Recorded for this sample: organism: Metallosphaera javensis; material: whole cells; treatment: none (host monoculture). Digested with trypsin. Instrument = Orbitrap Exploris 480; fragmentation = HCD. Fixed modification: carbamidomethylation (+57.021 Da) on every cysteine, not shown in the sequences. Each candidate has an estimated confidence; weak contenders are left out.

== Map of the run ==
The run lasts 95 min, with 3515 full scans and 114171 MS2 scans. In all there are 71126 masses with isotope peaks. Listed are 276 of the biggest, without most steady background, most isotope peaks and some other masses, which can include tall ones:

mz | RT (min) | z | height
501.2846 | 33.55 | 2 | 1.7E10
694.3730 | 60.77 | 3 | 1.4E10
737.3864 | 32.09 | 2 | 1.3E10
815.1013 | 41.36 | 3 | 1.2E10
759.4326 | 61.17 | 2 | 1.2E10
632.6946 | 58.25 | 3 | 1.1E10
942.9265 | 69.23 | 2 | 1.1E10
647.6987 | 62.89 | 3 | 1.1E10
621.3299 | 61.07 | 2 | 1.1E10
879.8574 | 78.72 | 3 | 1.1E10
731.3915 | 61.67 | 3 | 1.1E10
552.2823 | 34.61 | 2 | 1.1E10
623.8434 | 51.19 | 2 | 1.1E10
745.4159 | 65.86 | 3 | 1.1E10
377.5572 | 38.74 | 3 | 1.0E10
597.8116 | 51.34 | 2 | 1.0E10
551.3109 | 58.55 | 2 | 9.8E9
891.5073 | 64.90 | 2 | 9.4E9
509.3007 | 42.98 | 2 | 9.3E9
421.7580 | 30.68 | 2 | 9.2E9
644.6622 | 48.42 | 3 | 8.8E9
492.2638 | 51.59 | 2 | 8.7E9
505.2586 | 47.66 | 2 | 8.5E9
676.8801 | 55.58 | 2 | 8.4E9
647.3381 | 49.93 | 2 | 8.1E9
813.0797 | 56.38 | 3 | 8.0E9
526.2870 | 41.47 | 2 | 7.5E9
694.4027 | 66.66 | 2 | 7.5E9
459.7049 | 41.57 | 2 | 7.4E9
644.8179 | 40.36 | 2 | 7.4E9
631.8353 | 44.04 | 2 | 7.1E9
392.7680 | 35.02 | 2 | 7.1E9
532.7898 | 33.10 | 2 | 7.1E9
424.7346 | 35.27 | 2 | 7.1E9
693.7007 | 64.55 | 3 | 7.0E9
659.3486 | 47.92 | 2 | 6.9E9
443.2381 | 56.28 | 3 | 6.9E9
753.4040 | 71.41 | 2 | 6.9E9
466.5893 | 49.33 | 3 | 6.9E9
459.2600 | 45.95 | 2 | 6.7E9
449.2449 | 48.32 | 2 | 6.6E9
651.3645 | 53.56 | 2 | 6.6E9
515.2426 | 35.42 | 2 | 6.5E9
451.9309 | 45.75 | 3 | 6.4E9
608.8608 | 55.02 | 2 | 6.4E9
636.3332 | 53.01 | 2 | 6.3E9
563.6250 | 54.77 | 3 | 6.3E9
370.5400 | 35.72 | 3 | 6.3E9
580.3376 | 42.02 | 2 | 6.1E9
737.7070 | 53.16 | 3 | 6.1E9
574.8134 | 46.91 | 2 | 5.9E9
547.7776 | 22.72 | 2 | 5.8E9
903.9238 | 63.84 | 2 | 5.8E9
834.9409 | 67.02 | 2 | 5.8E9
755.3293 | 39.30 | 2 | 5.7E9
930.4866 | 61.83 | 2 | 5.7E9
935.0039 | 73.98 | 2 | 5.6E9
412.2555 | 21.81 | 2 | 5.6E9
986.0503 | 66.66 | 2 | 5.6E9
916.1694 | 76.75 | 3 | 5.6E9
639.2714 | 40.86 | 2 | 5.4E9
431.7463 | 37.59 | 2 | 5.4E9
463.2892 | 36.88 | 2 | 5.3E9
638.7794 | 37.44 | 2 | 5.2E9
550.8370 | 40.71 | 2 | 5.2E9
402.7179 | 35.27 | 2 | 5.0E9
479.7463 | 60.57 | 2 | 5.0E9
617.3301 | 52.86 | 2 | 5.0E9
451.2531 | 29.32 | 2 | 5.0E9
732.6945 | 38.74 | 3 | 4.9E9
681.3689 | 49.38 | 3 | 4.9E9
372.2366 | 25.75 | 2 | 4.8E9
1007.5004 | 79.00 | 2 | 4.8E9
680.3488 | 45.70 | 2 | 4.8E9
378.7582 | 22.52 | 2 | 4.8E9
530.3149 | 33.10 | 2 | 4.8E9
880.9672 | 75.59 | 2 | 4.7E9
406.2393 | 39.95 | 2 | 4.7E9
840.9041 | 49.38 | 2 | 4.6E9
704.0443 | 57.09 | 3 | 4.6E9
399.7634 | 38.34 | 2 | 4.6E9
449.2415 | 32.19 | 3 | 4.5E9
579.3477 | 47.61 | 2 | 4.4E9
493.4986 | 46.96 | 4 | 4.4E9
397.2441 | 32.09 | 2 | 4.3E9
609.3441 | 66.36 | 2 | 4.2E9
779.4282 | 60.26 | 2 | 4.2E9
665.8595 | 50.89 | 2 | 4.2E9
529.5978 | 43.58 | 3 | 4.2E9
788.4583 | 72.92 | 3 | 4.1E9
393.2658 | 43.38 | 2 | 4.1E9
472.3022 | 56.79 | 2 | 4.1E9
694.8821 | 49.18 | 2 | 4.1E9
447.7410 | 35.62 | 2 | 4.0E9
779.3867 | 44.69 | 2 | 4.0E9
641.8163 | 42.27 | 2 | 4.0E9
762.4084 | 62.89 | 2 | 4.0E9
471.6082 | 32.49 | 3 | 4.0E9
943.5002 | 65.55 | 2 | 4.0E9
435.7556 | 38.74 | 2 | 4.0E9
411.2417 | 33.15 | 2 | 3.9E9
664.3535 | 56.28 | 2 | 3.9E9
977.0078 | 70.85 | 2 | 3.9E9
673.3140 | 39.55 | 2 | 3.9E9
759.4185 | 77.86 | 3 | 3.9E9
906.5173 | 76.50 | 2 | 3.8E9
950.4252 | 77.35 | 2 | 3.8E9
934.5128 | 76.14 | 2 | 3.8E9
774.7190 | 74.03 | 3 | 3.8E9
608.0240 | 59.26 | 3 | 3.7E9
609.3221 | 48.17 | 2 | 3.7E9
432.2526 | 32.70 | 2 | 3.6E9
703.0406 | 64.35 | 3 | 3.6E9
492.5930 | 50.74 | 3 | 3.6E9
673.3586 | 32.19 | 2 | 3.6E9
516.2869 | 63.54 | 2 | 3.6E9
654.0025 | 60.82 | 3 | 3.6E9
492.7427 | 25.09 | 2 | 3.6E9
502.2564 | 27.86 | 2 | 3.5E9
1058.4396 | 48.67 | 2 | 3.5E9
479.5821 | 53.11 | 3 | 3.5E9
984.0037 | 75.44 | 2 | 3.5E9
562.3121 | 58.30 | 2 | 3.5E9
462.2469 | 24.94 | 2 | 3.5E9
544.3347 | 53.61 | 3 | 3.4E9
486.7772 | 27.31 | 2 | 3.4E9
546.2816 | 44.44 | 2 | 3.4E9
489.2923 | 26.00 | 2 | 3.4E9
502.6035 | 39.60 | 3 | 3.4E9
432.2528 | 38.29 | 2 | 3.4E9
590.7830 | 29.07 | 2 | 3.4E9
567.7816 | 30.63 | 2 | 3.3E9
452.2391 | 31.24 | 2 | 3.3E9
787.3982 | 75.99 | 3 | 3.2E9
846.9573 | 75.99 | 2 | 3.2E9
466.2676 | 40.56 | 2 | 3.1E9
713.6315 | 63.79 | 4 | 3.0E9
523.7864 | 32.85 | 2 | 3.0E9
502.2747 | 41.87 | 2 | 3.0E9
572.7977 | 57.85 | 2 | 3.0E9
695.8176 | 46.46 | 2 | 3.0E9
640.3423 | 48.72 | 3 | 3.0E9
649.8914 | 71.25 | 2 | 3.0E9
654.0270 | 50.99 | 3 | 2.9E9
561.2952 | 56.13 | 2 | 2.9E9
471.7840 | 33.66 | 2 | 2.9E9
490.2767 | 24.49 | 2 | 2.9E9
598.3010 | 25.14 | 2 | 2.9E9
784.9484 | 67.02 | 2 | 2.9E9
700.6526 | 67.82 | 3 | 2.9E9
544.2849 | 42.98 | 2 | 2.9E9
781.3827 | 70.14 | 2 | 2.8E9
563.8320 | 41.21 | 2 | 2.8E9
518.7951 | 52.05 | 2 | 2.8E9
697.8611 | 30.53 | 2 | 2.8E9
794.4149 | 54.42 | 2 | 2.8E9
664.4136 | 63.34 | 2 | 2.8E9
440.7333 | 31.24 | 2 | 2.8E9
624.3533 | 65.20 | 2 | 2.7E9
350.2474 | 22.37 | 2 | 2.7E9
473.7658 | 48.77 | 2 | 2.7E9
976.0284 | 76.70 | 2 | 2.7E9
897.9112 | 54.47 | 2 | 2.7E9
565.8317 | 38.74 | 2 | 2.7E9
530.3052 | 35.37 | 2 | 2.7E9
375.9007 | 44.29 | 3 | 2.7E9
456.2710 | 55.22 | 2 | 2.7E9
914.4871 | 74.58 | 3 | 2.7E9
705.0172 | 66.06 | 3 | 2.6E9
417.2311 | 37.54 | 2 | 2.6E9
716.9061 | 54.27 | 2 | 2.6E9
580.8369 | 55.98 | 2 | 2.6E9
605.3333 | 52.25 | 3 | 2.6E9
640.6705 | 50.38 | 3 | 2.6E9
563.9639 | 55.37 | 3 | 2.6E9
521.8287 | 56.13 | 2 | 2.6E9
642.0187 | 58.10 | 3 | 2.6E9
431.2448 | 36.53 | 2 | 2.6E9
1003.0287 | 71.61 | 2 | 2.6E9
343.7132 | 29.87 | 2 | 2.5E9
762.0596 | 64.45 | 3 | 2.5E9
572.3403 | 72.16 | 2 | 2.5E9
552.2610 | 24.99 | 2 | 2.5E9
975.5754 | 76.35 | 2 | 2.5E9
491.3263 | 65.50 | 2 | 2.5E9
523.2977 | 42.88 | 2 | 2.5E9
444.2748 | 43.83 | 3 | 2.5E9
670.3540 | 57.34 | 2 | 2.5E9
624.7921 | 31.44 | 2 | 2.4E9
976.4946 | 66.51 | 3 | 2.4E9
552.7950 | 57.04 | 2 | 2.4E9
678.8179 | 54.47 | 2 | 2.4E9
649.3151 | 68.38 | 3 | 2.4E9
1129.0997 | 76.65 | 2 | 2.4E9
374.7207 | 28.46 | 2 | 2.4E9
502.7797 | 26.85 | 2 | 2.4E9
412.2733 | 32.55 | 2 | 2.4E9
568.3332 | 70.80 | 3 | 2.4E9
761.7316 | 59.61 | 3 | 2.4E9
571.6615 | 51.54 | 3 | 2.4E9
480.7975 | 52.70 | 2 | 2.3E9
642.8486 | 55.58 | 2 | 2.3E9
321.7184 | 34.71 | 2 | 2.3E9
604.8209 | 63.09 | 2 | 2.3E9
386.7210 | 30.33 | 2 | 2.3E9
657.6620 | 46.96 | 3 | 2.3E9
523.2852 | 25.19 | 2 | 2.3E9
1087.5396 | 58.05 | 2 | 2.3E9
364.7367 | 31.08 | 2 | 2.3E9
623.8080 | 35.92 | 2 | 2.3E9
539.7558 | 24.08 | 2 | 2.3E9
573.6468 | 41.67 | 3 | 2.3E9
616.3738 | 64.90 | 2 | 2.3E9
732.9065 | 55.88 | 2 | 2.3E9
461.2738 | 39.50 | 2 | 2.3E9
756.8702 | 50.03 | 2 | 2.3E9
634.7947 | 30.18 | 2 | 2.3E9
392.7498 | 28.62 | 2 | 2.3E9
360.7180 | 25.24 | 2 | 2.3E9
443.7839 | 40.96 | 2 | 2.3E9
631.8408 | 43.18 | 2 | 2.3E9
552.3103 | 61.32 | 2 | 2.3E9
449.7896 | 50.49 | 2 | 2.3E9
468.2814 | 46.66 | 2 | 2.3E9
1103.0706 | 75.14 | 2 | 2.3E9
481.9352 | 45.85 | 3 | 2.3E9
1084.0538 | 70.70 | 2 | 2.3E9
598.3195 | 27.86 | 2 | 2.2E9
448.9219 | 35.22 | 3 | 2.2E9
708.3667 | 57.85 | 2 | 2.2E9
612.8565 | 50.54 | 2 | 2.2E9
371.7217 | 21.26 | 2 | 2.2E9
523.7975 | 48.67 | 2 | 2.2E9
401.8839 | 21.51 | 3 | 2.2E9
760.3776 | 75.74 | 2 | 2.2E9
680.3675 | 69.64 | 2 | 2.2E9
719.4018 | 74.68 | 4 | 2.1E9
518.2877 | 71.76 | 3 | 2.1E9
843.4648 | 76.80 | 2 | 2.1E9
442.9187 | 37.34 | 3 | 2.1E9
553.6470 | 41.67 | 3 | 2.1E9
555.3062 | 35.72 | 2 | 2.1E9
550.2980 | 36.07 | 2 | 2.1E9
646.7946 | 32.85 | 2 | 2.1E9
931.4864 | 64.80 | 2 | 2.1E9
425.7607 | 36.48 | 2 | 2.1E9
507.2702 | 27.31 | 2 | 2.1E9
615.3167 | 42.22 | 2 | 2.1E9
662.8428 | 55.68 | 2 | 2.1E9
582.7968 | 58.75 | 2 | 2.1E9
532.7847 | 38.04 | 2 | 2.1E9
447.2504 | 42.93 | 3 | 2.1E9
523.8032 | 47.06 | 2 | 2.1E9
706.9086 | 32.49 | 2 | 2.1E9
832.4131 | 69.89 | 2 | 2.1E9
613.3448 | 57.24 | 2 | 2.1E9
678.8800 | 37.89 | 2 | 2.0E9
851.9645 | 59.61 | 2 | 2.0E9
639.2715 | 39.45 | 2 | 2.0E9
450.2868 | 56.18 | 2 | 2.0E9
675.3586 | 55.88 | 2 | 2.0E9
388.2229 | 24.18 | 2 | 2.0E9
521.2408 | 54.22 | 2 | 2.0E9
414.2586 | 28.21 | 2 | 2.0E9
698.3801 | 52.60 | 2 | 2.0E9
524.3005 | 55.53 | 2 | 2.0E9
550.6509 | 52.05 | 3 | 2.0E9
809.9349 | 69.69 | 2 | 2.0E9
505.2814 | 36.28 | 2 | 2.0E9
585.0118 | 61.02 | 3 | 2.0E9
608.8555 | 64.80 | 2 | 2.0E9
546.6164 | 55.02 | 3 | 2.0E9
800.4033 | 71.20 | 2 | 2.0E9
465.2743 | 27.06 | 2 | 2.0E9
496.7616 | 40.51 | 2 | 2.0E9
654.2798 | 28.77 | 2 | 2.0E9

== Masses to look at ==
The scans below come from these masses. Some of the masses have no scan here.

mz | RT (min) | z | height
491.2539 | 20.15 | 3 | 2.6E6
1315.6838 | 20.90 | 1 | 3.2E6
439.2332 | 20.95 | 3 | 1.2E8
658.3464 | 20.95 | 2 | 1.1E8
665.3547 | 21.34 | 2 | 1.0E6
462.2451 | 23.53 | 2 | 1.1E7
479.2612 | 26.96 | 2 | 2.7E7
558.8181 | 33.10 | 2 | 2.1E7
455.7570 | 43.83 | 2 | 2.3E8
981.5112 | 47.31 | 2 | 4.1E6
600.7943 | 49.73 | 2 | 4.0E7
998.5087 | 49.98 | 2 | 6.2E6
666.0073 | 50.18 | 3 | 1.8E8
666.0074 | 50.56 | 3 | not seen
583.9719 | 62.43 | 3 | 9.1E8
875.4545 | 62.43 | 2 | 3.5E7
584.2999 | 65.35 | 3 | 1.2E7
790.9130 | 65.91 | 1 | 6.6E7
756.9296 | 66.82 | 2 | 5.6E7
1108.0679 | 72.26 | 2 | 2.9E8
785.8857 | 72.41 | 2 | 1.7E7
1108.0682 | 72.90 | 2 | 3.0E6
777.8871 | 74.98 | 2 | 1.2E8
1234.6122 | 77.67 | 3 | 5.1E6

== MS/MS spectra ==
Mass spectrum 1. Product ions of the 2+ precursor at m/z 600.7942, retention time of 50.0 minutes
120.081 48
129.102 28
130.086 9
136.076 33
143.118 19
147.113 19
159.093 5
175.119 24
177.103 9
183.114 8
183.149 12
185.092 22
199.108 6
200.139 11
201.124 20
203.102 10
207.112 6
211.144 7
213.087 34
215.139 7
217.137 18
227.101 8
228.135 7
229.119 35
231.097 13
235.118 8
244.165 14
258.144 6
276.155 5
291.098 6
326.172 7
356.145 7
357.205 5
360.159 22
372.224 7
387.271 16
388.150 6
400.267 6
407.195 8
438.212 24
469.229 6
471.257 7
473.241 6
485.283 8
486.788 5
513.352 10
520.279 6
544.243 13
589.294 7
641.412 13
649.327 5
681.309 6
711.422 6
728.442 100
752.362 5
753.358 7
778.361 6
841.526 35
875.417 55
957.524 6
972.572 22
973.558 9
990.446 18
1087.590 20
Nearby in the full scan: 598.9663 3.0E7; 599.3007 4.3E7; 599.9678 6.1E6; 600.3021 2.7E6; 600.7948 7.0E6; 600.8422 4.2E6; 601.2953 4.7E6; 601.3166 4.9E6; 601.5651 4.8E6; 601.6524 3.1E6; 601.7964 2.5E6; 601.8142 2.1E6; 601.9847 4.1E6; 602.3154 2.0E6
Explained peaks: 147.11 y1 +K | 276.16 y2 +E | 407.20 y3 +M | 520.28 y4 +I | 649.33 y5 +E | 778.36 y6 +E | 875.42 y7 +P | 438.21 y7²⁺ | 990.45 y8 +D | 211.14 b2 +LP | 326.17 b3 +D | 681.31 b6 +PEE | 129.10 y1-H2O | 130.09 y1-NH3 | 258.14 y2-H2O | 183.15 a2 | 356.15 int(PEE) | 469.23 int(PEEI)
What it could be:
#1 LPDPEEIMEK (confident, 99%)

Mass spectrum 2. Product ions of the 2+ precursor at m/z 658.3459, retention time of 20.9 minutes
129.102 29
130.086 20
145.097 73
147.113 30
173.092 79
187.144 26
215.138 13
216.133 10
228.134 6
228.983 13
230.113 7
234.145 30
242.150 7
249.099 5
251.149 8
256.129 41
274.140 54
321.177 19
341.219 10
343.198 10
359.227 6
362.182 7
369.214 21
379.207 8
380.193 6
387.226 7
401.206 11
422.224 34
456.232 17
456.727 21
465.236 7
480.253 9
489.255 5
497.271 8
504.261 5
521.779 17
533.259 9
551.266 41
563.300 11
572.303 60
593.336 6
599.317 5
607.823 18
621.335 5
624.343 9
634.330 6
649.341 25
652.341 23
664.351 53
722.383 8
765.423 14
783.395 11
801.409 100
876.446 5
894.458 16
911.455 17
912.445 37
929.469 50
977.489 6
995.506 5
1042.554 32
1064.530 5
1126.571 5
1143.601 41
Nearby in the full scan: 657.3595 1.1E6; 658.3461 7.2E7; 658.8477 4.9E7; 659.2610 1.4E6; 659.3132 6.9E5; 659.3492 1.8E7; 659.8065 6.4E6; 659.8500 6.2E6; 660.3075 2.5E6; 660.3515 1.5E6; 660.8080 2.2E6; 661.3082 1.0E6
Explained peaks: 147.11 y1 +K | 234.15 y2 +S | 321.18 y3 +S | 422.22 y4 +T | 551.27 y5 +E | 664.35 y6 +I | 801.41 y7 +H | 401.21 y7²⁺ | 929.47 y8 +Q | 465.24 y8²⁺ | 1042.55 y9 +L | 521.78 y9²⁺ | 1143.60 y10 +T | 572.30 y10²⁺ | 607.82 y11²⁺ +A | 173.09 b2 +TA | 274.14 b3 +T | 387.23 b4 +L | 652.34 b6 +QH | 765.42 b7 +I | 995.51 b9 +ET | 129.10 y1-H2O | 130.09 y1-NH3 | 216.13 y2-H2O | 533.26 y5-H2O | 783.40 y7-H2O | 911.46 y8-H2O | 912.45 y8-NH3 | 456.23 y8-H2O²⁺ | 456.73 y8-NH3²⁺ | 1126.57 y10-NH3 | 563.30 y10-H2O²⁺ | 256.13 b3-H2O | 369.21 b4-H2O | 497.27 b5-H2O | 634.33 b6-H2O | 489.26 b9-H2O²⁺ | 1064.53 b10-H2O | 145.10 a2 | 359.23 a4 | 624.34 a6 | 649.34 parent-H2O²⁺ | 187.14 int(TL-CO) | 215.14 int(TL) | 242.15 int(LQ) | 251.15 int(HI) | 343.20 int(TLQ) | 362.18 int(HIE-H2O) | 379.21 int(LQH) | 380.19 int(HIE) | 480.25 int(TLQH)
What it could be:
#1 TATLQHIETSSK (confident, 99%)

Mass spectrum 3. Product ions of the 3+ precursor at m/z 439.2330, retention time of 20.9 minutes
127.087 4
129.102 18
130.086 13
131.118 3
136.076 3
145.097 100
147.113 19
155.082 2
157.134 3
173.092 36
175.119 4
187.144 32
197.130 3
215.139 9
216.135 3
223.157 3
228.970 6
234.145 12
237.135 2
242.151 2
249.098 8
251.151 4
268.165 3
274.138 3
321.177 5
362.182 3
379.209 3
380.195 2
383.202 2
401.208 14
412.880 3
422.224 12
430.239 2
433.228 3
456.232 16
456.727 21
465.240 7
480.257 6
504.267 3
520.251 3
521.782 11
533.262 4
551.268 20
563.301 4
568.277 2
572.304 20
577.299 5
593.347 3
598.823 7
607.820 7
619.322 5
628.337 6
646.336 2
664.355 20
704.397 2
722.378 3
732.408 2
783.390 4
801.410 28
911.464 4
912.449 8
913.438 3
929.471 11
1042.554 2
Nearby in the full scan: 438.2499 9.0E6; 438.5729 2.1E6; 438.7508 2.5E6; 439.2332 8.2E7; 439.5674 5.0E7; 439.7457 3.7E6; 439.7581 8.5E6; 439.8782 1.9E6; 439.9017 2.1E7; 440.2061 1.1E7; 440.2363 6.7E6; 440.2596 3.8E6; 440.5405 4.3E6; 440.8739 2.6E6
Same neutral mass as scan 2, at another charge and at about the same time. Recurring here: that scan's y7, y7²⁺, y8, y8²⁺, y9, y9²⁺, y10²⁺ and y11²⁺.
Explained peaks: 147.11 y1 +K | 234.15 y2 +S | 321.18 y3 +S | 422.22 y4 +T | 551.27 y5 +E | 664.36 y6 +I | 801.41 y7 +H | 401.21 y7²⁺ | 929.47 y8 +Q | 465.24 y8²⁺ | 1042.55 y9 +L | 521.78 y9²⁺ | 572.30 y10²⁺ +T | 607.82 y11²⁺ +A | 173.09 b2 +TA | 274.14 b3 +T | 129.10 y1-H2O | 130.09 y1-NH3 | 216.14 y2-H2O | 533.26 y5-H2O | 646.34 y6-H2O | 783.39 y7-H2O | 911.46 y8-H2O | 912.45 y8-NH3 | 456.23 y8-H2O²⁺ | 456.73 y8-NH3²⁺ | 563.30 y10-H2O²⁺ | 598.82 y11-H2O²⁺ | 155.08 b2-H2O | 145.10 a2 | 433.23 parent-H2O³⁺ | 187.14 int(TL-CO) | 197.13 int(TL-H2O) | 215.14 int(TL) | 223.16 int(HI-CO) | 242.15 int(LQ) | 251.15 int(HI) | 362.18 int(HIE-H2O) | 379.21 int(LQH) | 380.20 int(HIE) | 480.26 int(TLQH)
What it could be:
#1 TATLQHIETSSK (confident, 99%)

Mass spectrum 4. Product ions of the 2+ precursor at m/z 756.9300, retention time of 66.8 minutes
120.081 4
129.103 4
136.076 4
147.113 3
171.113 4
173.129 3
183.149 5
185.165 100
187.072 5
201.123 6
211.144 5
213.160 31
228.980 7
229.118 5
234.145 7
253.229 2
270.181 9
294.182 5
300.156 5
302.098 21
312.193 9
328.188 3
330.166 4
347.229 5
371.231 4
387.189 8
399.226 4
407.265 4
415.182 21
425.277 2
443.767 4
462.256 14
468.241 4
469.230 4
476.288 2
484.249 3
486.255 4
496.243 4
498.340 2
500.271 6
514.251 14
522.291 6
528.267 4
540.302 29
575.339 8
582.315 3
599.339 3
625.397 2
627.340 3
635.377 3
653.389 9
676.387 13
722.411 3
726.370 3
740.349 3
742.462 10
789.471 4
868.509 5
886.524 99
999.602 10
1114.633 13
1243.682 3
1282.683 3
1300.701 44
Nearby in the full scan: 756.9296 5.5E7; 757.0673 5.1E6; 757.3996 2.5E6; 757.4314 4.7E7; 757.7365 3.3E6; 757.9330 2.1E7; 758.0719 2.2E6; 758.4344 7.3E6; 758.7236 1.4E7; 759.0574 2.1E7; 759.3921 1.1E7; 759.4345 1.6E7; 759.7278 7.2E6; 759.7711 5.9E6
Explained peaks: none
What it could be: none found

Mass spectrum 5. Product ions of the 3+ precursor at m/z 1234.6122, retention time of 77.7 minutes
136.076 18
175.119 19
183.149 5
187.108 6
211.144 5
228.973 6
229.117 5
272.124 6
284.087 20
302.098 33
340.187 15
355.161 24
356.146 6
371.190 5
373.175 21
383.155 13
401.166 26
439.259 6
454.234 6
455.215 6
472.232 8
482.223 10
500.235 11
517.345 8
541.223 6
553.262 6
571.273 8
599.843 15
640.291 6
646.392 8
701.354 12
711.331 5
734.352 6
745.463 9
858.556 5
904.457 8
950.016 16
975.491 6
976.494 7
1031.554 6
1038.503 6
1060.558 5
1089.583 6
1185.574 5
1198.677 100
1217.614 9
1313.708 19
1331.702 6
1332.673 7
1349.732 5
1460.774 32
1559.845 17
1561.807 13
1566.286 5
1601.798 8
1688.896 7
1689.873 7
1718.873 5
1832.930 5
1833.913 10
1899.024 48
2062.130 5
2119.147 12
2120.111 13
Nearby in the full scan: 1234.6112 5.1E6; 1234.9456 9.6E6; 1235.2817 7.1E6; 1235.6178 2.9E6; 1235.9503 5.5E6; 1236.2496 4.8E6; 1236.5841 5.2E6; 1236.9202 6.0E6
Explained peaks: 175.12 y1 +R | 517.35 y4 +TIK | 646.39 y5 +E | 745.46 y6 +V | 1198.68 y10 | 599.84 y10²⁺ | 1313.71 y11 +D | 1460.77 y12 +F | 1559.85 y13 +V | 1688.90 y14 +E | 1899.02 y16 +PL | 950.02 y16²⁺ | 1031.55 y17²⁺ +Y | 1566.29 y28²⁺ | 1601.80 y29²⁺ +A | 302.10 b3 +EGD | 401.17 b4 +V | 500.24 b5 +V | 571.27 b6 +A | 284.09 b3-H2O | 383.16 b4-H2O | 482.22 b5-H2O | 553.26 b6-H2O | 640.29 b7-H2O | 711.33 b8-H2O | 373.18 a4 | 183.15 int(PL-CO) | 211.14 int(PL) | 229.12 int(EV) | 272.12 int(GDV) | 340.19 int(PLE) | 371.19 int(GDVV) | 439.26 int(PLEV) | 454.23 int(PNEI) | 701.35 int(PLEVFD) | 136.08 immonium Y
What it could be:
#1 EGDVVASASTSMATYLGYPLEVFDPNEIVETIKR (confident, 99%)

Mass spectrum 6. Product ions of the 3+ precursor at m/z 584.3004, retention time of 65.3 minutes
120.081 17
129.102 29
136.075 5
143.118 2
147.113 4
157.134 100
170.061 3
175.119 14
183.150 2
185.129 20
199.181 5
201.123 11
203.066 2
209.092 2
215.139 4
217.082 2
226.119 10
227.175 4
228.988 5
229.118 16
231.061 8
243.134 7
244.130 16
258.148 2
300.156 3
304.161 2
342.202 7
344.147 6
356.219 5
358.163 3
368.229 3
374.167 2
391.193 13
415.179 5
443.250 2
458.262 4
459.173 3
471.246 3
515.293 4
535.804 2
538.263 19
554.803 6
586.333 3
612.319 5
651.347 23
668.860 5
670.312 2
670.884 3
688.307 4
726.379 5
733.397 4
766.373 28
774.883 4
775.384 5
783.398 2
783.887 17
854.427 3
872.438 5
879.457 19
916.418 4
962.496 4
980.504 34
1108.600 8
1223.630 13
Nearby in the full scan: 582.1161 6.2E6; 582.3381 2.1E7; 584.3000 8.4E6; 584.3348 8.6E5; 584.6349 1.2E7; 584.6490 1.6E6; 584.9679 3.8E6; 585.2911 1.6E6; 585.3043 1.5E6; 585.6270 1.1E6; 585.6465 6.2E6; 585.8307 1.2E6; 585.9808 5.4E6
Explained peaks: 175.12 y1 +R | 304.16 y2 +E | 391.19 y3 +S | 538.26 y4 +F | 651.35 y5 +L | 766.37 y6 +N[Deamidated] | 879.46 y7 +I | 980.50 y8 +T | 1108.60 y9 +K | 554.80 y9²⁺ | 1223.63 y10 +D | 612.32 y10²⁺ | 668.86 y11²⁺ +I | 726.38 y12²⁺ +D | 783.89 y13²⁺ +D | 185.13 b2 +AI | 300.16 b3 +D | 415.18 b4 +D | 872.44 b8 | 374.17 y3-NH3 | 962.50 y8-H2O | 774.88 y13-H2O²⁺ | 854.43 b8-H2O | 157.13 a2 | 201.12 int(ID-CO) | 203.07 int(DD-CO) | 215.14 int(TI) | 217.08 int(SE) | 229.12 int(ID) | 231.06 int(DD) | 244.13 int(DK) | 342.20 int(IN[Deamidated]L) | 344.15 int(IDD) | 443.25 int(TIN[Deamidated]L) | 458.26 int(IDKT) | 459.17 int(DDID) | 120.08 immonium F | 775.38 y13-H2O²⁺ iso1
What it could be:
#1 AIDDIDKTIN[Deamidated]LFSER (confident, 99%)

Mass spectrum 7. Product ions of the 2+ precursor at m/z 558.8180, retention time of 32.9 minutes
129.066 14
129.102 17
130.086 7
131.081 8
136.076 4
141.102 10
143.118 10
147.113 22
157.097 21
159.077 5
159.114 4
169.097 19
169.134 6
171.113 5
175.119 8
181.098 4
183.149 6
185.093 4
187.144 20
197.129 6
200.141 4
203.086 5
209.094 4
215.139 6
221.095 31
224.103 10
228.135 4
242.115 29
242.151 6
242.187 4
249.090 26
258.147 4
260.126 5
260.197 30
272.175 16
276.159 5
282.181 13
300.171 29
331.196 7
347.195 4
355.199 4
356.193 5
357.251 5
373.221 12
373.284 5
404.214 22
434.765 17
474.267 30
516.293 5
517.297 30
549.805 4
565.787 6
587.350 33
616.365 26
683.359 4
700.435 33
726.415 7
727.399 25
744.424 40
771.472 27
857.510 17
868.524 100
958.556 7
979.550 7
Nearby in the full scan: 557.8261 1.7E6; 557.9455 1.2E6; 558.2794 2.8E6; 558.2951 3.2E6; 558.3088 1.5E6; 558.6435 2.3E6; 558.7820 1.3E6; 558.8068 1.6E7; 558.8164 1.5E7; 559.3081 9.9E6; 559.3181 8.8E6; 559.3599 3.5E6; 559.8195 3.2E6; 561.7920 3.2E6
Explained peaks: 147.11 y1 +K | 276.16 y2 +E | 347.20 y3 +A | 404.21 y4 +G | 517.30 y5 +L | 616.37 y6 +V | 744.42 y7 +Q | 857.51 y8 +I | 958.56 y9 +T | 159.08 b2 +AS | 260.13 b3 +T | 129.10 y1-H2O | 130.09 y1-NH3 | 258.15 y2-H2O | 300.17 y6-NH3²⁺ | 726.42 y7-H2O | 727.40 y7-NH3 | 242.12 b3-H2O | 355.20 b4-H2O | 131.08 a2 | 549.81 parent-H2O²⁺ | 242.15 int(LGA)
What it could be:
#1 ASTIQVLGAEK (confident, 99%)

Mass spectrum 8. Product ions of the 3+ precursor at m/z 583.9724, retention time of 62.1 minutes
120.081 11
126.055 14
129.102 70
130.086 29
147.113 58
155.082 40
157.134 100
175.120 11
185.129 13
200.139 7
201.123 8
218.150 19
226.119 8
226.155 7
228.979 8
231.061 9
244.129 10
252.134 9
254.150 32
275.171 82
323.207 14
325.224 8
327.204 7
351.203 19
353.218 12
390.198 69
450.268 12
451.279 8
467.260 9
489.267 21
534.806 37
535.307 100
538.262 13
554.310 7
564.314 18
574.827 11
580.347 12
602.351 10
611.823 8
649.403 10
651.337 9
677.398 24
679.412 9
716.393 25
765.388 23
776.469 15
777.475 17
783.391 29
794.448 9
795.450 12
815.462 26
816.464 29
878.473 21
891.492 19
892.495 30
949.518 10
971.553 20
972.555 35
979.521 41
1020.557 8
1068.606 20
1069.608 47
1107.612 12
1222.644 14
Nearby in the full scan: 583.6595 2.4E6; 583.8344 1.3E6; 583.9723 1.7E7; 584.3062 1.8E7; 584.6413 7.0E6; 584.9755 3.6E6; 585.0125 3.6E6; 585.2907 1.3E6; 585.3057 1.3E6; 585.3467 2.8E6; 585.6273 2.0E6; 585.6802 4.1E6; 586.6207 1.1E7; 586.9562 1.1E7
Compared with scan 6, this peptide measures about 0.98 Da lighter. Shared peaks include scan 6's b2, y1, y4 and y5. Shifted by that mass, divided by the ion's charge: that scan's y6 to 765.39, y7 to 878.47, y8 to 979.52, y9 to 1107.61, y9²⁺ to 554.31.
Explained peaks: 175.12 y1 +R | 538.26 y4 +FSE | 651.34 y5 +L | 765.39 y6 +N | 878.47 y7 +I | 979.52 y8 +T | 1107.61 y9 +K | 554.31 y9²⁺ | 1222.64 y10 +D | 611.82 y10²⁺ | 783.39 y13²⁺ +DDI | 185.13 b2 +AI | 157.13 a2 | 120.08 immonium F
What it could be:
#1 AIDDIDKTINLFSER (confident, 99%)

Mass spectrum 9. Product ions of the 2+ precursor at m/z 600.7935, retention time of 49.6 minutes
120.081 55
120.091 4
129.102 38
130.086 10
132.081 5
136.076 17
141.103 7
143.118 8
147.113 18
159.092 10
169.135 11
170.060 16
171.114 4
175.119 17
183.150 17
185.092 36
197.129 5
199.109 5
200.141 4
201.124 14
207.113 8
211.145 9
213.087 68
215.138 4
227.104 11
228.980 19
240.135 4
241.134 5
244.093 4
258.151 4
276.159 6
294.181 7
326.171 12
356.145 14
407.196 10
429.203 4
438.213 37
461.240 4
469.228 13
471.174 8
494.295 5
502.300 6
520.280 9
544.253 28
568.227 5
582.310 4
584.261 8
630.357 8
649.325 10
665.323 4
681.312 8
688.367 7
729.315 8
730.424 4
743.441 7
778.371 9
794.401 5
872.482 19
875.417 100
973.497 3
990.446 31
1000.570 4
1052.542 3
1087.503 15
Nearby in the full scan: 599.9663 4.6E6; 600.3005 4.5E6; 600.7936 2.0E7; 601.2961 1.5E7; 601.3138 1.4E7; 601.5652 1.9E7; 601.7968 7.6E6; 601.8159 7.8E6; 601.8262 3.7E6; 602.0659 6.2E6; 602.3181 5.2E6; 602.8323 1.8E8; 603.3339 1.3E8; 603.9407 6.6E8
Same precursor as scan 1 and at about the same time. Shared peaks include scan 1's y2, y3, y4, y5, y6, y7, y7²⁺ and y8.
Explained peaks: 147.11 y1 +K | 276.16 y2 +E | 407.20 y3 +M | 520.28 y4 +I | 649.33 y5 +E | 778.37 y6 +E | 875.42 y7 +P | 438.21 y7²⁺ | 990.45 y8 +D | 1087.50 y9 +P | 544.25 y9²⁺ | 211.15 b2 +LP | 326.17 b3 +D | 681.31 b6 +PEE | 794.40 b7 +I | 129.10 y1-H2O | 130.09 y1-NH3 | 429.20 y7-H2O²⁺ | 183.15 a2 | 356.15 int(PEE) | 469.23 int(PEEI) | 471.17 int(DPEE) | 568.23 int(PDPEE) | 729.32 int(PEEIME)
What it could be:
#1 LPDPEEIMEK (confident, 99%)

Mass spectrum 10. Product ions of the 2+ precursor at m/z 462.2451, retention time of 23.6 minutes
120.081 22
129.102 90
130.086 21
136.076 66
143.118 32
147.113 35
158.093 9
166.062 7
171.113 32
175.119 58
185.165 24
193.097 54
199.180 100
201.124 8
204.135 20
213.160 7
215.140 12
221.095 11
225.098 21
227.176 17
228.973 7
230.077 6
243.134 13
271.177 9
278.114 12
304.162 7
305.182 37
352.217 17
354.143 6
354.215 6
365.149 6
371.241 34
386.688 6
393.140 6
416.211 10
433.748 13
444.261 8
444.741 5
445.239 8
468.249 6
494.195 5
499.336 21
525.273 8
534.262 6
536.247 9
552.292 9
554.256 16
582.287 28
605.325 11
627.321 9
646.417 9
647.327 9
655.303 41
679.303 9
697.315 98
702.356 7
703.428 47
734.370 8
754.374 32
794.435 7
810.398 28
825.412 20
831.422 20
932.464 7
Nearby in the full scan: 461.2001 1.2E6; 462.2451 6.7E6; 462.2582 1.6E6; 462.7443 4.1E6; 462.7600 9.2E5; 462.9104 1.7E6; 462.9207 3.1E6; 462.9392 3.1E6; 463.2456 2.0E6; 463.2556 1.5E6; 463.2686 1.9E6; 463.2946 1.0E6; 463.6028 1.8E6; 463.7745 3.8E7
Explained peaks: 147.11 y1 +K | 204.14 y2 +G | 305.18 y3 +T | 468.25 y4 +Y | 525.27 y5 +G | 582.29 y6 +G | 697.32 y7 +D | 810.40 y8 +I | 227.18 b2 +II | 129.10 y1-H2O | 130.09 y1-NH3 | 679.30 y7-H2O | 199.18 a2 | 230.08 int(DGG) | 278.11 int(GGY) | 393.14 int(DGGY) | 136.08 immonium Y
What it could be:
#1 IIDGGYTGK (confident, 99%)
Looks chimeric with: VAVTTYDR, 2+, precursor 462.74. Ions: 171.11 b2 | 175.12 y1 | 554.26 y4 | 655.30 y5 | 754.37 y6 | 825.41 y7

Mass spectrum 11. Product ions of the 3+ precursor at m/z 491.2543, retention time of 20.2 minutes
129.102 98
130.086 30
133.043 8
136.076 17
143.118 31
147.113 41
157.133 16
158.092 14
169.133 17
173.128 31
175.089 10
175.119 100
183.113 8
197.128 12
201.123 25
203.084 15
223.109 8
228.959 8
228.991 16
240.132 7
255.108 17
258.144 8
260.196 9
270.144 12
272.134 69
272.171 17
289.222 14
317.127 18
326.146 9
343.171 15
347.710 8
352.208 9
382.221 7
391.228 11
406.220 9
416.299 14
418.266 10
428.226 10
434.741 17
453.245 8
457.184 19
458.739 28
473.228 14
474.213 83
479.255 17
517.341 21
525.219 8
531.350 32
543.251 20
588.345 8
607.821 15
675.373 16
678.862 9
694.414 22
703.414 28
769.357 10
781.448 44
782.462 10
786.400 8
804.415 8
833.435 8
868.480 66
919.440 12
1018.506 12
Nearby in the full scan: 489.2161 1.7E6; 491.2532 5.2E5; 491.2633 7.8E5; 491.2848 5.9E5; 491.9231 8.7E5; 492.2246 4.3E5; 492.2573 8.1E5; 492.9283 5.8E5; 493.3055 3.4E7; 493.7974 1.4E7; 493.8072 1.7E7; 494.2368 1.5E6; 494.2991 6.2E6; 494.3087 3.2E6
Explained peaks: 175.12 y1 +R | 416.30 y3 +LK | 517.34 y4 +T | 703.41 y6 +GE | 352.21 y6²⁺ | 678.86 y12²⁺ | 428.23 b4 | 543.25 b5 +D | 272.13 b5²⁺ | 769.36 b7 +PE | 158.09 y1-NH3
What it could be:
#1 DGVRDPEGETLKR (confident, 99%)

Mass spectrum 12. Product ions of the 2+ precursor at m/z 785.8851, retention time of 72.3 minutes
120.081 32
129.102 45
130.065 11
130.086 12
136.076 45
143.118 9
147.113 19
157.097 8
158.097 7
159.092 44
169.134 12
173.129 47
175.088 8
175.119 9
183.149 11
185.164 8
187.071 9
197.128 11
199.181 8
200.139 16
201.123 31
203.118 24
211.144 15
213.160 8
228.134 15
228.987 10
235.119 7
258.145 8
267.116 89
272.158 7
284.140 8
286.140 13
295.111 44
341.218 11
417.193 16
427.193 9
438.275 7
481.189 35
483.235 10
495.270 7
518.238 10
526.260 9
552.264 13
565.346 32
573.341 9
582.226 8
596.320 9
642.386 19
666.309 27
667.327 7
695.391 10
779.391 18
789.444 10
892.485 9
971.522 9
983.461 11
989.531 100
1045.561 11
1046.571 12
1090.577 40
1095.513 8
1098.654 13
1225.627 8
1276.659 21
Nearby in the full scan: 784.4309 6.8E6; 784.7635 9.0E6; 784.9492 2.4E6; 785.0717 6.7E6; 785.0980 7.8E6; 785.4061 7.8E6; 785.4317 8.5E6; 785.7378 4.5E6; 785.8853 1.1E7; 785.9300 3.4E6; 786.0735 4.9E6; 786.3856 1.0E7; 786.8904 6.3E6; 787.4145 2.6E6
Explained peaks: 147.11 y1 +K | 552.26 y4 +FEE | 666.31 y5 +N | 779.39 y6 +I | 892.49 y7 +L | 989.53 y8 +P | 495.27 y8²⁺ | 1090.58 y9 +T | 1276.66 y10 +W | 295.11 b2 +M[Oxidation]F | 481.19 b3 +W | 129.10 y1-H2O | 130.09 y1-NH3 | 258.15 y2-H2O | 971.52 y8-H2O | 417.19 b3-CH4SO | 518.24 b4-CH4SO | 267.12 a2 | 183.15 int(PL-CO) | 200.14 int(IN-CO) | 211.14 int(PL) | 228.13 int(IN) | 341.22 int(LIN) | 120.08 immonium F | 159.09 immonium W
What it could be:
#1 M[Oxidation]FWTPLINFEEK (confident, 99%)

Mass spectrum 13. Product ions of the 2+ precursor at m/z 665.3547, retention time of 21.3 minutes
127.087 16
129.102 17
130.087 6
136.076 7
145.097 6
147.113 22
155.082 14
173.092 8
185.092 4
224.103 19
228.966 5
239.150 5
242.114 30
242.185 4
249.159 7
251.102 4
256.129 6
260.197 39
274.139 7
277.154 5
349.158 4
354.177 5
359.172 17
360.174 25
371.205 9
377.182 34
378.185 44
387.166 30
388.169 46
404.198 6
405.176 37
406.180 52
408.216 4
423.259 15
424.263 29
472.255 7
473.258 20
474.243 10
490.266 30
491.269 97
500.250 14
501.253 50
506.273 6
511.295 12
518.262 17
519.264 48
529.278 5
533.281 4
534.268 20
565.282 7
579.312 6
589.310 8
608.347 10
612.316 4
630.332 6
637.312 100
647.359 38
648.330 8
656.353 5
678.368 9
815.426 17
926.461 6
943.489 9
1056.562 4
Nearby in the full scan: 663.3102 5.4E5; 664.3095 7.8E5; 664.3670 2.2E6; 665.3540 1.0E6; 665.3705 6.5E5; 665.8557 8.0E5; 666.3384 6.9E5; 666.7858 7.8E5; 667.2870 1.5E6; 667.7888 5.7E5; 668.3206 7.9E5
Explained peaks: 147.11 y1 +K | 565.28 y5 | 678.37 y6 +I | 815.43 y7 +H | 408.22 y7²⁺ | 943.49 y8 +Q | 1056.56 y9 +L | 579.31 y10²⁺ +T | 173.09 b2 +TA | 274.14 b3 +T | 129.10 y1-H2O | 130.09 y1-NH3 | 926.46 y8-NH3 | 155.08 b2-H2O | 256.13 b3-H2O | 145.10 a2 | 656.35 parent-H2O²⁺
What it could be:
#1 TATLQHIE[Methyl]TSSK (doubtful, 35%)
#2 other (leaning, 65%)

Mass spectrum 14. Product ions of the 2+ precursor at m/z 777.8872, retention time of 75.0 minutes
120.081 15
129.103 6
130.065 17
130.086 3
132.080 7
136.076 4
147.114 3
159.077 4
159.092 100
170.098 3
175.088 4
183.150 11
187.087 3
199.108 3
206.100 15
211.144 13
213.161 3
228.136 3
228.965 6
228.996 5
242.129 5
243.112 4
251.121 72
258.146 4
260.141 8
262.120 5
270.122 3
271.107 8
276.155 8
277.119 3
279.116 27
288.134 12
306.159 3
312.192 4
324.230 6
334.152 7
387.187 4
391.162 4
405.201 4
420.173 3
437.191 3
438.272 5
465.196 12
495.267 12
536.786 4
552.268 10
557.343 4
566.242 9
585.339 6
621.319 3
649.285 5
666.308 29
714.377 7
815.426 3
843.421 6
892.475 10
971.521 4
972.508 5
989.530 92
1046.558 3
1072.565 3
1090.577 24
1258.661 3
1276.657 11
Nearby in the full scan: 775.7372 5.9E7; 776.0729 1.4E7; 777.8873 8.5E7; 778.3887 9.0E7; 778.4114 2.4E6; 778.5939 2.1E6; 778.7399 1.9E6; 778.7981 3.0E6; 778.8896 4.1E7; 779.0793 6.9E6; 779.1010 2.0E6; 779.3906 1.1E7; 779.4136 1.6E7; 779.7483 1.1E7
Relative to scan 12, the neutral mass is about 16.00 Da lighter. The peaks in common include scan 12's y1, y4, y5, y7, y8, y8²⁺, y9 and y10. Moved by the same mass: that scan's b2 to 279.12, b3 to 465.20.
Explained peaks: 147.11 y1 +K | 276.16 y2 +E | 405.20 y3 +E | 552.27 y4 +F | 666.31 y5 +N | 892.48 y7 +LI | 989.53 y8 +P | 495.27 y8²⁺ | 1090.58 y9 +T | 1276.66 y10 +W | 279.12 b2 +MF | 465.20 b3 +W | 566.24 b4 +T | 129.10 y1-H2O | 130.09 y1-NH3 | 258.15 y2-H2O | 387.19 y3-H2O | 649.29 y5-NH3 | 971.52 y8-H2O | 972.51 y8-NH3 | 1072.57 y9-H2O | 536.79 y9-H2O²⁺ | 251.12 a2 | 183.15 int(PL-CO) | 199.11 int(TP) | 211.14 int(PL) | 228.14 int(IN) | 260.14 int(WT-CO) | 262.12 int(NF) | 270.12 int(WT-H2O) | 277.12 int(FE) | 288.13 int(WT) | 306.16 int(FW-CO) | 312.19 int(TPL) | 324.23 int(PLI) | 334.15 int(FW) | 391.16 int(NFE) | 438.27 int(PLIN) | 585.34 int(PLINF) | 714.38 int(PLINFE) | 120.08 immonium F | 159.09 immonium W
What it could be:
#1 MFWTPLINFEEK (confident, 99%)

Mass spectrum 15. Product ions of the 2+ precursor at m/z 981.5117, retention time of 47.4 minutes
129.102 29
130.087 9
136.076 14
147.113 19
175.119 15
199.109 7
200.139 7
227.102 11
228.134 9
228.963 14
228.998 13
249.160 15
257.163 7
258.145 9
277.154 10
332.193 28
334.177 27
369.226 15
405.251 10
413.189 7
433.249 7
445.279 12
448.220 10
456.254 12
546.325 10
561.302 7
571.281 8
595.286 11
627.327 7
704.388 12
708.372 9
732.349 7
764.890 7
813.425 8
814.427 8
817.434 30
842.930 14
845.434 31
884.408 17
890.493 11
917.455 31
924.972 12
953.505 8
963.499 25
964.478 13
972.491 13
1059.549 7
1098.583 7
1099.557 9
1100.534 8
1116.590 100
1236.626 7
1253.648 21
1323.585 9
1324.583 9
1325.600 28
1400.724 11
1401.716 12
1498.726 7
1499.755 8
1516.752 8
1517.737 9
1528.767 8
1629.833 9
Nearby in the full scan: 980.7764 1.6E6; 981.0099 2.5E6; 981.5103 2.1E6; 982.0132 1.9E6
Explained peaks: 147.11 y1 +K | 332.19 y3 +GQ | 445.28 y4 +L | 546.33 y5 +T | 704.39 y7 +GT | 890.49 y9 +SV | 1116.59 y11 +PE | 1253.65 y12 +H | 627.33 y12²⁺ | 1400.72 y13 +F | 1528.77 y14 +Q | 764.89 y14²⁺ | 814.43 y15²⁺ +V | 842.93 y16²⁺ +G | 277.15 b2 +IY | 334.18 b3 +G | 433.25 b4 +V | 561.30 b5 +Q | 708.37 b6 +F | 845.43 b7 +H | 1516.75 b14 | 1629.83 b15 +L | 129.10 y1-H2O | 130.09 y1-NH3 | 257.16 y2-H2O | 258.15 y2-NH3 | 1098.58 y11-H2O | 1099.56 y11-NH3 | 1236.63 y12-NH3 | 1498.73 b14-H2O | 249.16 a2 | 405.25 a4 | 817.43 a7 | 972.49 parent-NH3²⁺ | 199.11 int(PE-CO) | 200.14 int(VQ-CO) | 227.10 int(PE) | 228.13 int(VQ) | 448.22 int(YGVQ) | 136.08 immonium Y | 1401.72 y13 iso1
What it could be:
#1 IYGVQFHPESVGTTLGQK at M+1 (confident, 99%)

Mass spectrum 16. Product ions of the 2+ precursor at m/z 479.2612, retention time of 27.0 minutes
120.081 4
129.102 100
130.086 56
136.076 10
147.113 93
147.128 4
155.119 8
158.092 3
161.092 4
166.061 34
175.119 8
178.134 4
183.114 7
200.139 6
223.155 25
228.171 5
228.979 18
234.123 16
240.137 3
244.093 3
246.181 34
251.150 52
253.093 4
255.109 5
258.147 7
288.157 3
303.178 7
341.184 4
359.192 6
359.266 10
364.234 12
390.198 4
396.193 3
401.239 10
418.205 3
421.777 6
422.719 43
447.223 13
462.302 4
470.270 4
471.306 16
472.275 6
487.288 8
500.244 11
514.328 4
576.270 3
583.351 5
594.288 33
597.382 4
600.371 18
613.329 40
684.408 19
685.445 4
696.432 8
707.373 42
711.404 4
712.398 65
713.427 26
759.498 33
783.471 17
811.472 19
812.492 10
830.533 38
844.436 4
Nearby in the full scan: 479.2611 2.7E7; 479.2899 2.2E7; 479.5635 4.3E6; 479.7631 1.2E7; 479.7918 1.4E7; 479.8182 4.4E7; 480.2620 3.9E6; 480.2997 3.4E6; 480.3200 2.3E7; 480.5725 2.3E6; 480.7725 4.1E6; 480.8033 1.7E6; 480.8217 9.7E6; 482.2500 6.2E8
Explained peaks: 147.11 y1 +K | 390.20 y3 +NE | 447.22 y4 +G | 594.29 y5 +F | 707.37 y6 +L | 844.44 y7 +H | 422.72 y7²⁺ | 251.15 b2 +IH | 364.23 b3 +L | 129.10 y1-H2O | 130.09 y1-NH3 | 258.15 y2-H2O | 223.16 a2 | 120.08 immonium F
What it could be:
#1 IHLFGNEK (confident, 99%)
Looks chimeric with: KASSIILVK, 2+, precursor 479.82. Ions: 200.14 b2 | 246.18 y2 | 359.27 y3 | 487.29 b5 | 600.37 b6 | 759.50 y7 | 830.53 y8

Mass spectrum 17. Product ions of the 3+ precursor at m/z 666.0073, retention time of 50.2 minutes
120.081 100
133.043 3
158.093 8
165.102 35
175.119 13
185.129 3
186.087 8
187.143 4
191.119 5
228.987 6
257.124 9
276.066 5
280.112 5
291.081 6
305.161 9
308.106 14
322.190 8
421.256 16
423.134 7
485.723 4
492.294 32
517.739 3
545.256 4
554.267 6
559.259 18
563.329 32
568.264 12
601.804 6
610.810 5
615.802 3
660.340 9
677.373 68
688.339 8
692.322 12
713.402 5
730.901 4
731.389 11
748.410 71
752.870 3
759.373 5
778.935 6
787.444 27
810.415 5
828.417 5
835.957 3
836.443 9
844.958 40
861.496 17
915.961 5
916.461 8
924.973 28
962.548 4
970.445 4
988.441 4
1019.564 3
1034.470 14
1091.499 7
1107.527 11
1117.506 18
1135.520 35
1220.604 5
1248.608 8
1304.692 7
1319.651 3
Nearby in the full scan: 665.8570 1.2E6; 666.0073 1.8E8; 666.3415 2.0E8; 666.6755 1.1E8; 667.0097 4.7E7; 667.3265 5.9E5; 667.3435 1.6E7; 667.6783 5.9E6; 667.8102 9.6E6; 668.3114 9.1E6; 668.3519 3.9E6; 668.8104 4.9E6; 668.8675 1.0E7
Explained peaks: 175.12 y1 +R | 322.19 y2 +F | 421.26 y3 +V | 492.29 y4 +A | 563.33 y5 +A | 677.37 y6 +N | 748.41 y7 +A | 861.50 y8 +L | 962.55 y9 +T | 1019.56 y10 +G | 1304.69 y13 +PTS | 730.90 y14²⁺ +R | 787.44 y15²⁺ +L | 844.96 y16²⁺ +D | 924.97 y17²⁺ +C | 308.11 b2 +FC | 423.13 b3 +D | 692.32 b5 +LR | 1034.47 b9 | 517.74 b9²⁺ | 1135.52 b10 +T | 568.26 b10²⁺ | 1248.61 b11 +L | 1319.65 b12 +A | 752.87 b14²⁺ +NA | 158.09 y1-NH3 | 305.16 y2-NH3 | 731.39 y7-NH3 | 778.94 y15-NH3²⁺ | 835.96 y16-H2O²⁺ | 836.44 y16-NH3²⁺ | 915.96 y17-H2O²⁺ | 916.46 y17-NH3²⁺ | 1117.51 b10-H2O | 559.26 b10-H2O²⁺ | 615.80 b11-H2O²⁺ | 280.11 a2 | 1107.53 a10 | 1220.60 a11 | 185.13 int(LA) | 186.09 int(AN) | 257.12 int(ANA) | 276.07 int(CD) | 120.08 immonium F | 133.04 immonium C(cam)
What it could be:
#1 FCDLRPTSGTLANAAVFR (confident, 99%)

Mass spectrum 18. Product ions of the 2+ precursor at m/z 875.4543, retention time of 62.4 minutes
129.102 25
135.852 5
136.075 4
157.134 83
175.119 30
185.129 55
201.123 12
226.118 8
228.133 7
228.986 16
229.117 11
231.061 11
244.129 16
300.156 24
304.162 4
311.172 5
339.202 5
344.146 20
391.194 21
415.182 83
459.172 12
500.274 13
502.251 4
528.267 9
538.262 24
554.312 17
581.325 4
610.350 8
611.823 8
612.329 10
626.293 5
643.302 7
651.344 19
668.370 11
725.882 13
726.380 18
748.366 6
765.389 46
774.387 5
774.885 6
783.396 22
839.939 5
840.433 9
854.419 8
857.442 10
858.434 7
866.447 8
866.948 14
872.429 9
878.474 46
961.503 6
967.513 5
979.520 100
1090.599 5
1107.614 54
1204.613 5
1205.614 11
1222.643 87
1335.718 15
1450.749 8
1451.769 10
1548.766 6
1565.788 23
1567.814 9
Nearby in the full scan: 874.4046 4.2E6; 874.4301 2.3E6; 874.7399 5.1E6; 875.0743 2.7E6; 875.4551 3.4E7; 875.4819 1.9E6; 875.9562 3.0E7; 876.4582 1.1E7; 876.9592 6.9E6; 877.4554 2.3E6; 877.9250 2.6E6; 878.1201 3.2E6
Same neutral mass as scan 8, in a different charge state and at about the same time. Shared peaks include scan 8's y6, y7, y8, y9, y9²⁺, y10, y10²⁺ and y13²⁺.
Explained peaks: 175.12 y1 +R | 304.16 y2 +E | 391.19 y3 +S | 538.26 y4 +F | 651.34 y5 +L | 765.39 y6 +N | 878.47 y7 +I | 979.52 y8 +T | 1107.61 y9 +K | 554.31 y9²⁺ | 1222.64 y10 +D | 611.82 y10²⁺ | 1335.72 y11 +I | 668.37 y11²⁺ | 1450.75 y12 +D | 725.88 y12²⁺ | 1565.79 y13 +D | 783.40 y13²⁺ | 839.94 y14²⁺ +I | 185.13 b2 +AI | 300.16 b3 +D | 415.18 b4 +D | 528.27 b5 +I | 872.43 b8 +DKT | 748.37 y6-NH3 | 961.50 y8-H2O | 1090.60 y9-NH3 | 1205.61 y10-NH3 | 1548.77 y13-NH3 | 774.39 y13-H2O²⁺ | 774.89 y13-NH3²⁺ | 854.42 b8-H2O | 967.51 b9-H2O | 157.13 a2 | 500.27 a5 | 866.45 parent-H2O²⁺ | 866.95 parent-NH3²⁺ | 201.12 int(ID-CO) | 228.13 int(IN) | 229.12 int(ID) | 231.06 int(DD) | 244.13 int(DK) | 344.15 int(IDD) | 459.17 int(DDID) | 612.33 y10²⁺ iso1 | 726.38 y12²⁺ iso1 | 840.43 y14²⁺ iso1
What it could be:
#1 AIDDIDKTINLFSER (confident, 99%)

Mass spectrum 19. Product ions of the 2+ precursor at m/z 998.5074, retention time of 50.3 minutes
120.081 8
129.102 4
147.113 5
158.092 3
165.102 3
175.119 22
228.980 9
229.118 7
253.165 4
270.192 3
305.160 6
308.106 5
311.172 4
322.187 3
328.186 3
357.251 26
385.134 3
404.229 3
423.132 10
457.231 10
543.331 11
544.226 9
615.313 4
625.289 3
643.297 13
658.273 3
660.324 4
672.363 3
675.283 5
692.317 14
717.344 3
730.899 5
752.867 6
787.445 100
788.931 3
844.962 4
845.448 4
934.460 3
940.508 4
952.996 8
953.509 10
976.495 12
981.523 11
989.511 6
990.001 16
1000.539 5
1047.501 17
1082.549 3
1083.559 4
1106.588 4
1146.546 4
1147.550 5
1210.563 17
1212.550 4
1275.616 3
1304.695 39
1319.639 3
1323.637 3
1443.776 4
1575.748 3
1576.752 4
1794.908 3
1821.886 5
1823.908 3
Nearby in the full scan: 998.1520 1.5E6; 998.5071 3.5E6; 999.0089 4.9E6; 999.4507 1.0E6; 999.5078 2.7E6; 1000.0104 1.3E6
Same neutral mass as scan 17, in a different charge state and at about the same time. Shared peaks include that scan's b12, b14²⁺, y1, y2, y13, y14²⁺, y15²⁺ and y16²⁺.
Explained peaks: 175.12 y1 +R | 322.19 y2 +F | 1106.59 y11 | 1304.70 y13 +PT | 730.90 y14²⁺ +R | 787.45 y15²⁺ +L | 844.96 y16²⁺ +D | 308.11 b2 +FC | 423.13 b3 +D | 692.32 b5 +LR | 1319.64 b12 | 660.32 b12²⁺ | 717.34 b13²⁺ +N | 752.87 b14²⁺ +A | 1575.75 b15 +A | 1821.89 b17 +VF | 158.09 y1-NH3 | 305.16 y2-NH3 | 404.23 y3-NH3 | 1443.78 y14-NH3 | 675.28 b5-NH3 | 989.51 parent-H2O²⁺ | 990.00 parent-NH3²⁺ | 229.12 int(DL) | 270.19 int(LR) | 120.08 immonium F | 1576.75 b15 iso1
What it could be:
#1 FCDLRPTSGTLANAAVFR (confident, 99%)

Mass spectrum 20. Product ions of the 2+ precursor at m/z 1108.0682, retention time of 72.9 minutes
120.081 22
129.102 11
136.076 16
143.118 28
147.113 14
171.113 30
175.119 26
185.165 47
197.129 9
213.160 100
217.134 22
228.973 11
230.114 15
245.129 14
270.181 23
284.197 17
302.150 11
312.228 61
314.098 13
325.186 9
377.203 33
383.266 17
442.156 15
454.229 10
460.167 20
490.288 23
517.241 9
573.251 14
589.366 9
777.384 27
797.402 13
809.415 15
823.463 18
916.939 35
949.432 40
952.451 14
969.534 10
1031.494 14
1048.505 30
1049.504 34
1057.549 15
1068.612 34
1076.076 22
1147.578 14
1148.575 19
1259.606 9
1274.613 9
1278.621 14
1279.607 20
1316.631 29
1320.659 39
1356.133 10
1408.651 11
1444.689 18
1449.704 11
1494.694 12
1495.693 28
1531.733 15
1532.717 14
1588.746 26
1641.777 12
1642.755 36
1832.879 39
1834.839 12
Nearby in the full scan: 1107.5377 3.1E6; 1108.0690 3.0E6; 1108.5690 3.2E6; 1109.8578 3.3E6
Explained peaks: none
What it could be: unidentified

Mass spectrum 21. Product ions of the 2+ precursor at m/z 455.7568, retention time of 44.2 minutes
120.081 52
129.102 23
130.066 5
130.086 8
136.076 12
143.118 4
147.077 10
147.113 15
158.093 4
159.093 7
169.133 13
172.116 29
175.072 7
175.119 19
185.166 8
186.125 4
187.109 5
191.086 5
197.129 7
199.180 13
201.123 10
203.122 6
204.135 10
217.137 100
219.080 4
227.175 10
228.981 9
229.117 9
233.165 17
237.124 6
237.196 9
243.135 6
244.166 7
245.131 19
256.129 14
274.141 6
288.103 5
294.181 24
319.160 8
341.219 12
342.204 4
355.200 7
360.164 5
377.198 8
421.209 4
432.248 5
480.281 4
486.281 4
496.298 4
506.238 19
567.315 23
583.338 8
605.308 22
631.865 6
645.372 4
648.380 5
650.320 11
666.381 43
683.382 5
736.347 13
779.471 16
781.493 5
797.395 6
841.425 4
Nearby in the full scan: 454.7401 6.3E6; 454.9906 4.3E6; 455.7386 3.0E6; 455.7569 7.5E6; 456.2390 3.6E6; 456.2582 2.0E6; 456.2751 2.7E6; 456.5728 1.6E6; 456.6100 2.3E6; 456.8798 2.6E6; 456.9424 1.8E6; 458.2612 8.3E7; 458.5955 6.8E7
Explained peaks: 147.11 y1 +K | 294.18 y2 +F | 480.28 y4 +SV | 567.32 y5 +S | 666.38 y6 +V | 779.47 y7 +L | 245.13 b2 +ML | 129.10 y1-H2O | 130.09 y1-NH3 | 217.14 a2 | 256.13 int(VSS-H2O) | 274.14 int(VSS) | 421.21 int(SSVF) | 120.08 immonium F
What it could be:
#1 MLVSSVFK (confident, 99%)

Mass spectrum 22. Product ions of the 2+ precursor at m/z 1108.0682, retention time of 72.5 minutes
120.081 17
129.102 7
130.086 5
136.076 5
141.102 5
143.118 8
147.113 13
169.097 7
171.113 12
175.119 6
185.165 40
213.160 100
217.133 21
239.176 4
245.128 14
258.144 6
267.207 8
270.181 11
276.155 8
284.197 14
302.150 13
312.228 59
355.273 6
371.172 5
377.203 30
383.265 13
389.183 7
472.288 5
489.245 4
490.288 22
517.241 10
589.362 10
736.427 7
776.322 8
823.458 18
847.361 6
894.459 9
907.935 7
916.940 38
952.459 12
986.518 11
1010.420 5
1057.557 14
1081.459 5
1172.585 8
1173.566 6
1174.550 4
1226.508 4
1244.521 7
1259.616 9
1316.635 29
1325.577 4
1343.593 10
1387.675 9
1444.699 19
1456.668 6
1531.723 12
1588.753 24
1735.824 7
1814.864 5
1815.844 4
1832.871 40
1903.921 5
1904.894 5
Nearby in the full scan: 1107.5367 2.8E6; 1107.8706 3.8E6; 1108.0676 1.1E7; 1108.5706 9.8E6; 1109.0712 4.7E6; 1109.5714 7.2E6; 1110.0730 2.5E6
Explained peaks: none
What it could be: no reliable match

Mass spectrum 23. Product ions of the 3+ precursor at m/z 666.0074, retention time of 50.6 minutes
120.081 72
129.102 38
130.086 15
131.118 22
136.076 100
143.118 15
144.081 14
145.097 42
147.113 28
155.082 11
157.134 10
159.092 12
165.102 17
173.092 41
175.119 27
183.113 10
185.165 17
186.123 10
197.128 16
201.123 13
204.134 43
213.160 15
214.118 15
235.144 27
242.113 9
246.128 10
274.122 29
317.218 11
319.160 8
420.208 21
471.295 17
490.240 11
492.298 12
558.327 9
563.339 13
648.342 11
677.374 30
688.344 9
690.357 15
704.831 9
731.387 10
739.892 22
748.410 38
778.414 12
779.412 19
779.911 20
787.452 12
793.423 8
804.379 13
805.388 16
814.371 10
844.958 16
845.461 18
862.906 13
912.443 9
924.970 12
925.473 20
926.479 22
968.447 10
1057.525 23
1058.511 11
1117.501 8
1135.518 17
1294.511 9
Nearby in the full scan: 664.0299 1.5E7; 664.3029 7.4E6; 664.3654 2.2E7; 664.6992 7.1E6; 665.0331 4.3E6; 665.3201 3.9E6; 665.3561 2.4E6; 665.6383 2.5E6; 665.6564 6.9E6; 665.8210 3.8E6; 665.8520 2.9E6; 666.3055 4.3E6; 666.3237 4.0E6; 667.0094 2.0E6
The same neutral mass as scan 19, at another charge and at about the same time. Shared peaks include that scan's y1, y15²⁺ and y16²⁺.
Explained peaks: 175.12 y1 +R | 492.30 y4 +AVF | 563.34 y5 +A | 677.37 y6 +N | 748.41 y7 +A | 787.45 y15²⁺ | 844.96 y16²⁺ +D | 924.97 y17²⁺ +C | 1135.52 b10 | 731.39 y7-NH3 | 1117.50 b10-H2O | 120.08 immonium F | 845.46 y16²⁺ iso1 | 925.47 y17²⁺ iso1
What it could be:
#1 FCDLRPTSGTLANAAVFR (confident, 99%)

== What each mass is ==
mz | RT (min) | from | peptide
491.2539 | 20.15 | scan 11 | DGVRDPEGETLKR
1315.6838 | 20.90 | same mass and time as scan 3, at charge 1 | TATLQHIETSSK
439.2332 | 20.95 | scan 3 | TATLQHIETSSK
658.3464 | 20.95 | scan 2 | TATLQHIETSSK
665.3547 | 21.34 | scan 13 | TATLQHIE[Methyl]TSSK (only a guess)
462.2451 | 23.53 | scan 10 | IIDGGYTGK
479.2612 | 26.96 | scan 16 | IHLFGNEK
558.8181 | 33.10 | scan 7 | ASTIQVLGAEK
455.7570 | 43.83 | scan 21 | MLVSSVFK
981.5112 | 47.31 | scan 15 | IYGVQFHPESVGTTLGQK at M+1
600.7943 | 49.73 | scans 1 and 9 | LPDPEEIMEK
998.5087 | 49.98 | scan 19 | FCDLRPTSGTLANAAVFR
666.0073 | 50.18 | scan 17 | FCDLRPTSGTLANAAVFR
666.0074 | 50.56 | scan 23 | FCDLRPTSGTLANAAVFR
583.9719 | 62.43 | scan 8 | AIDDIDKTINLFSER
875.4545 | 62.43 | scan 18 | AIDDIDKTINLFSER
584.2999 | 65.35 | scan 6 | AIDDIDKTIN[Deamidated]LFSER
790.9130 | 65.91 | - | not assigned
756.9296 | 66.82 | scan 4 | not assigned
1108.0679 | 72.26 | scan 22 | not assigned
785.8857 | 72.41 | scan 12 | M[Oxidation]FWTPLINFEEK
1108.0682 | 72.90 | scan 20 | not assigned
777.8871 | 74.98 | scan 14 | MFWTPLINFEEK
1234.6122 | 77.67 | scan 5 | EGDVVASASTSMATYLGYPLEVFDPNEIVETIKR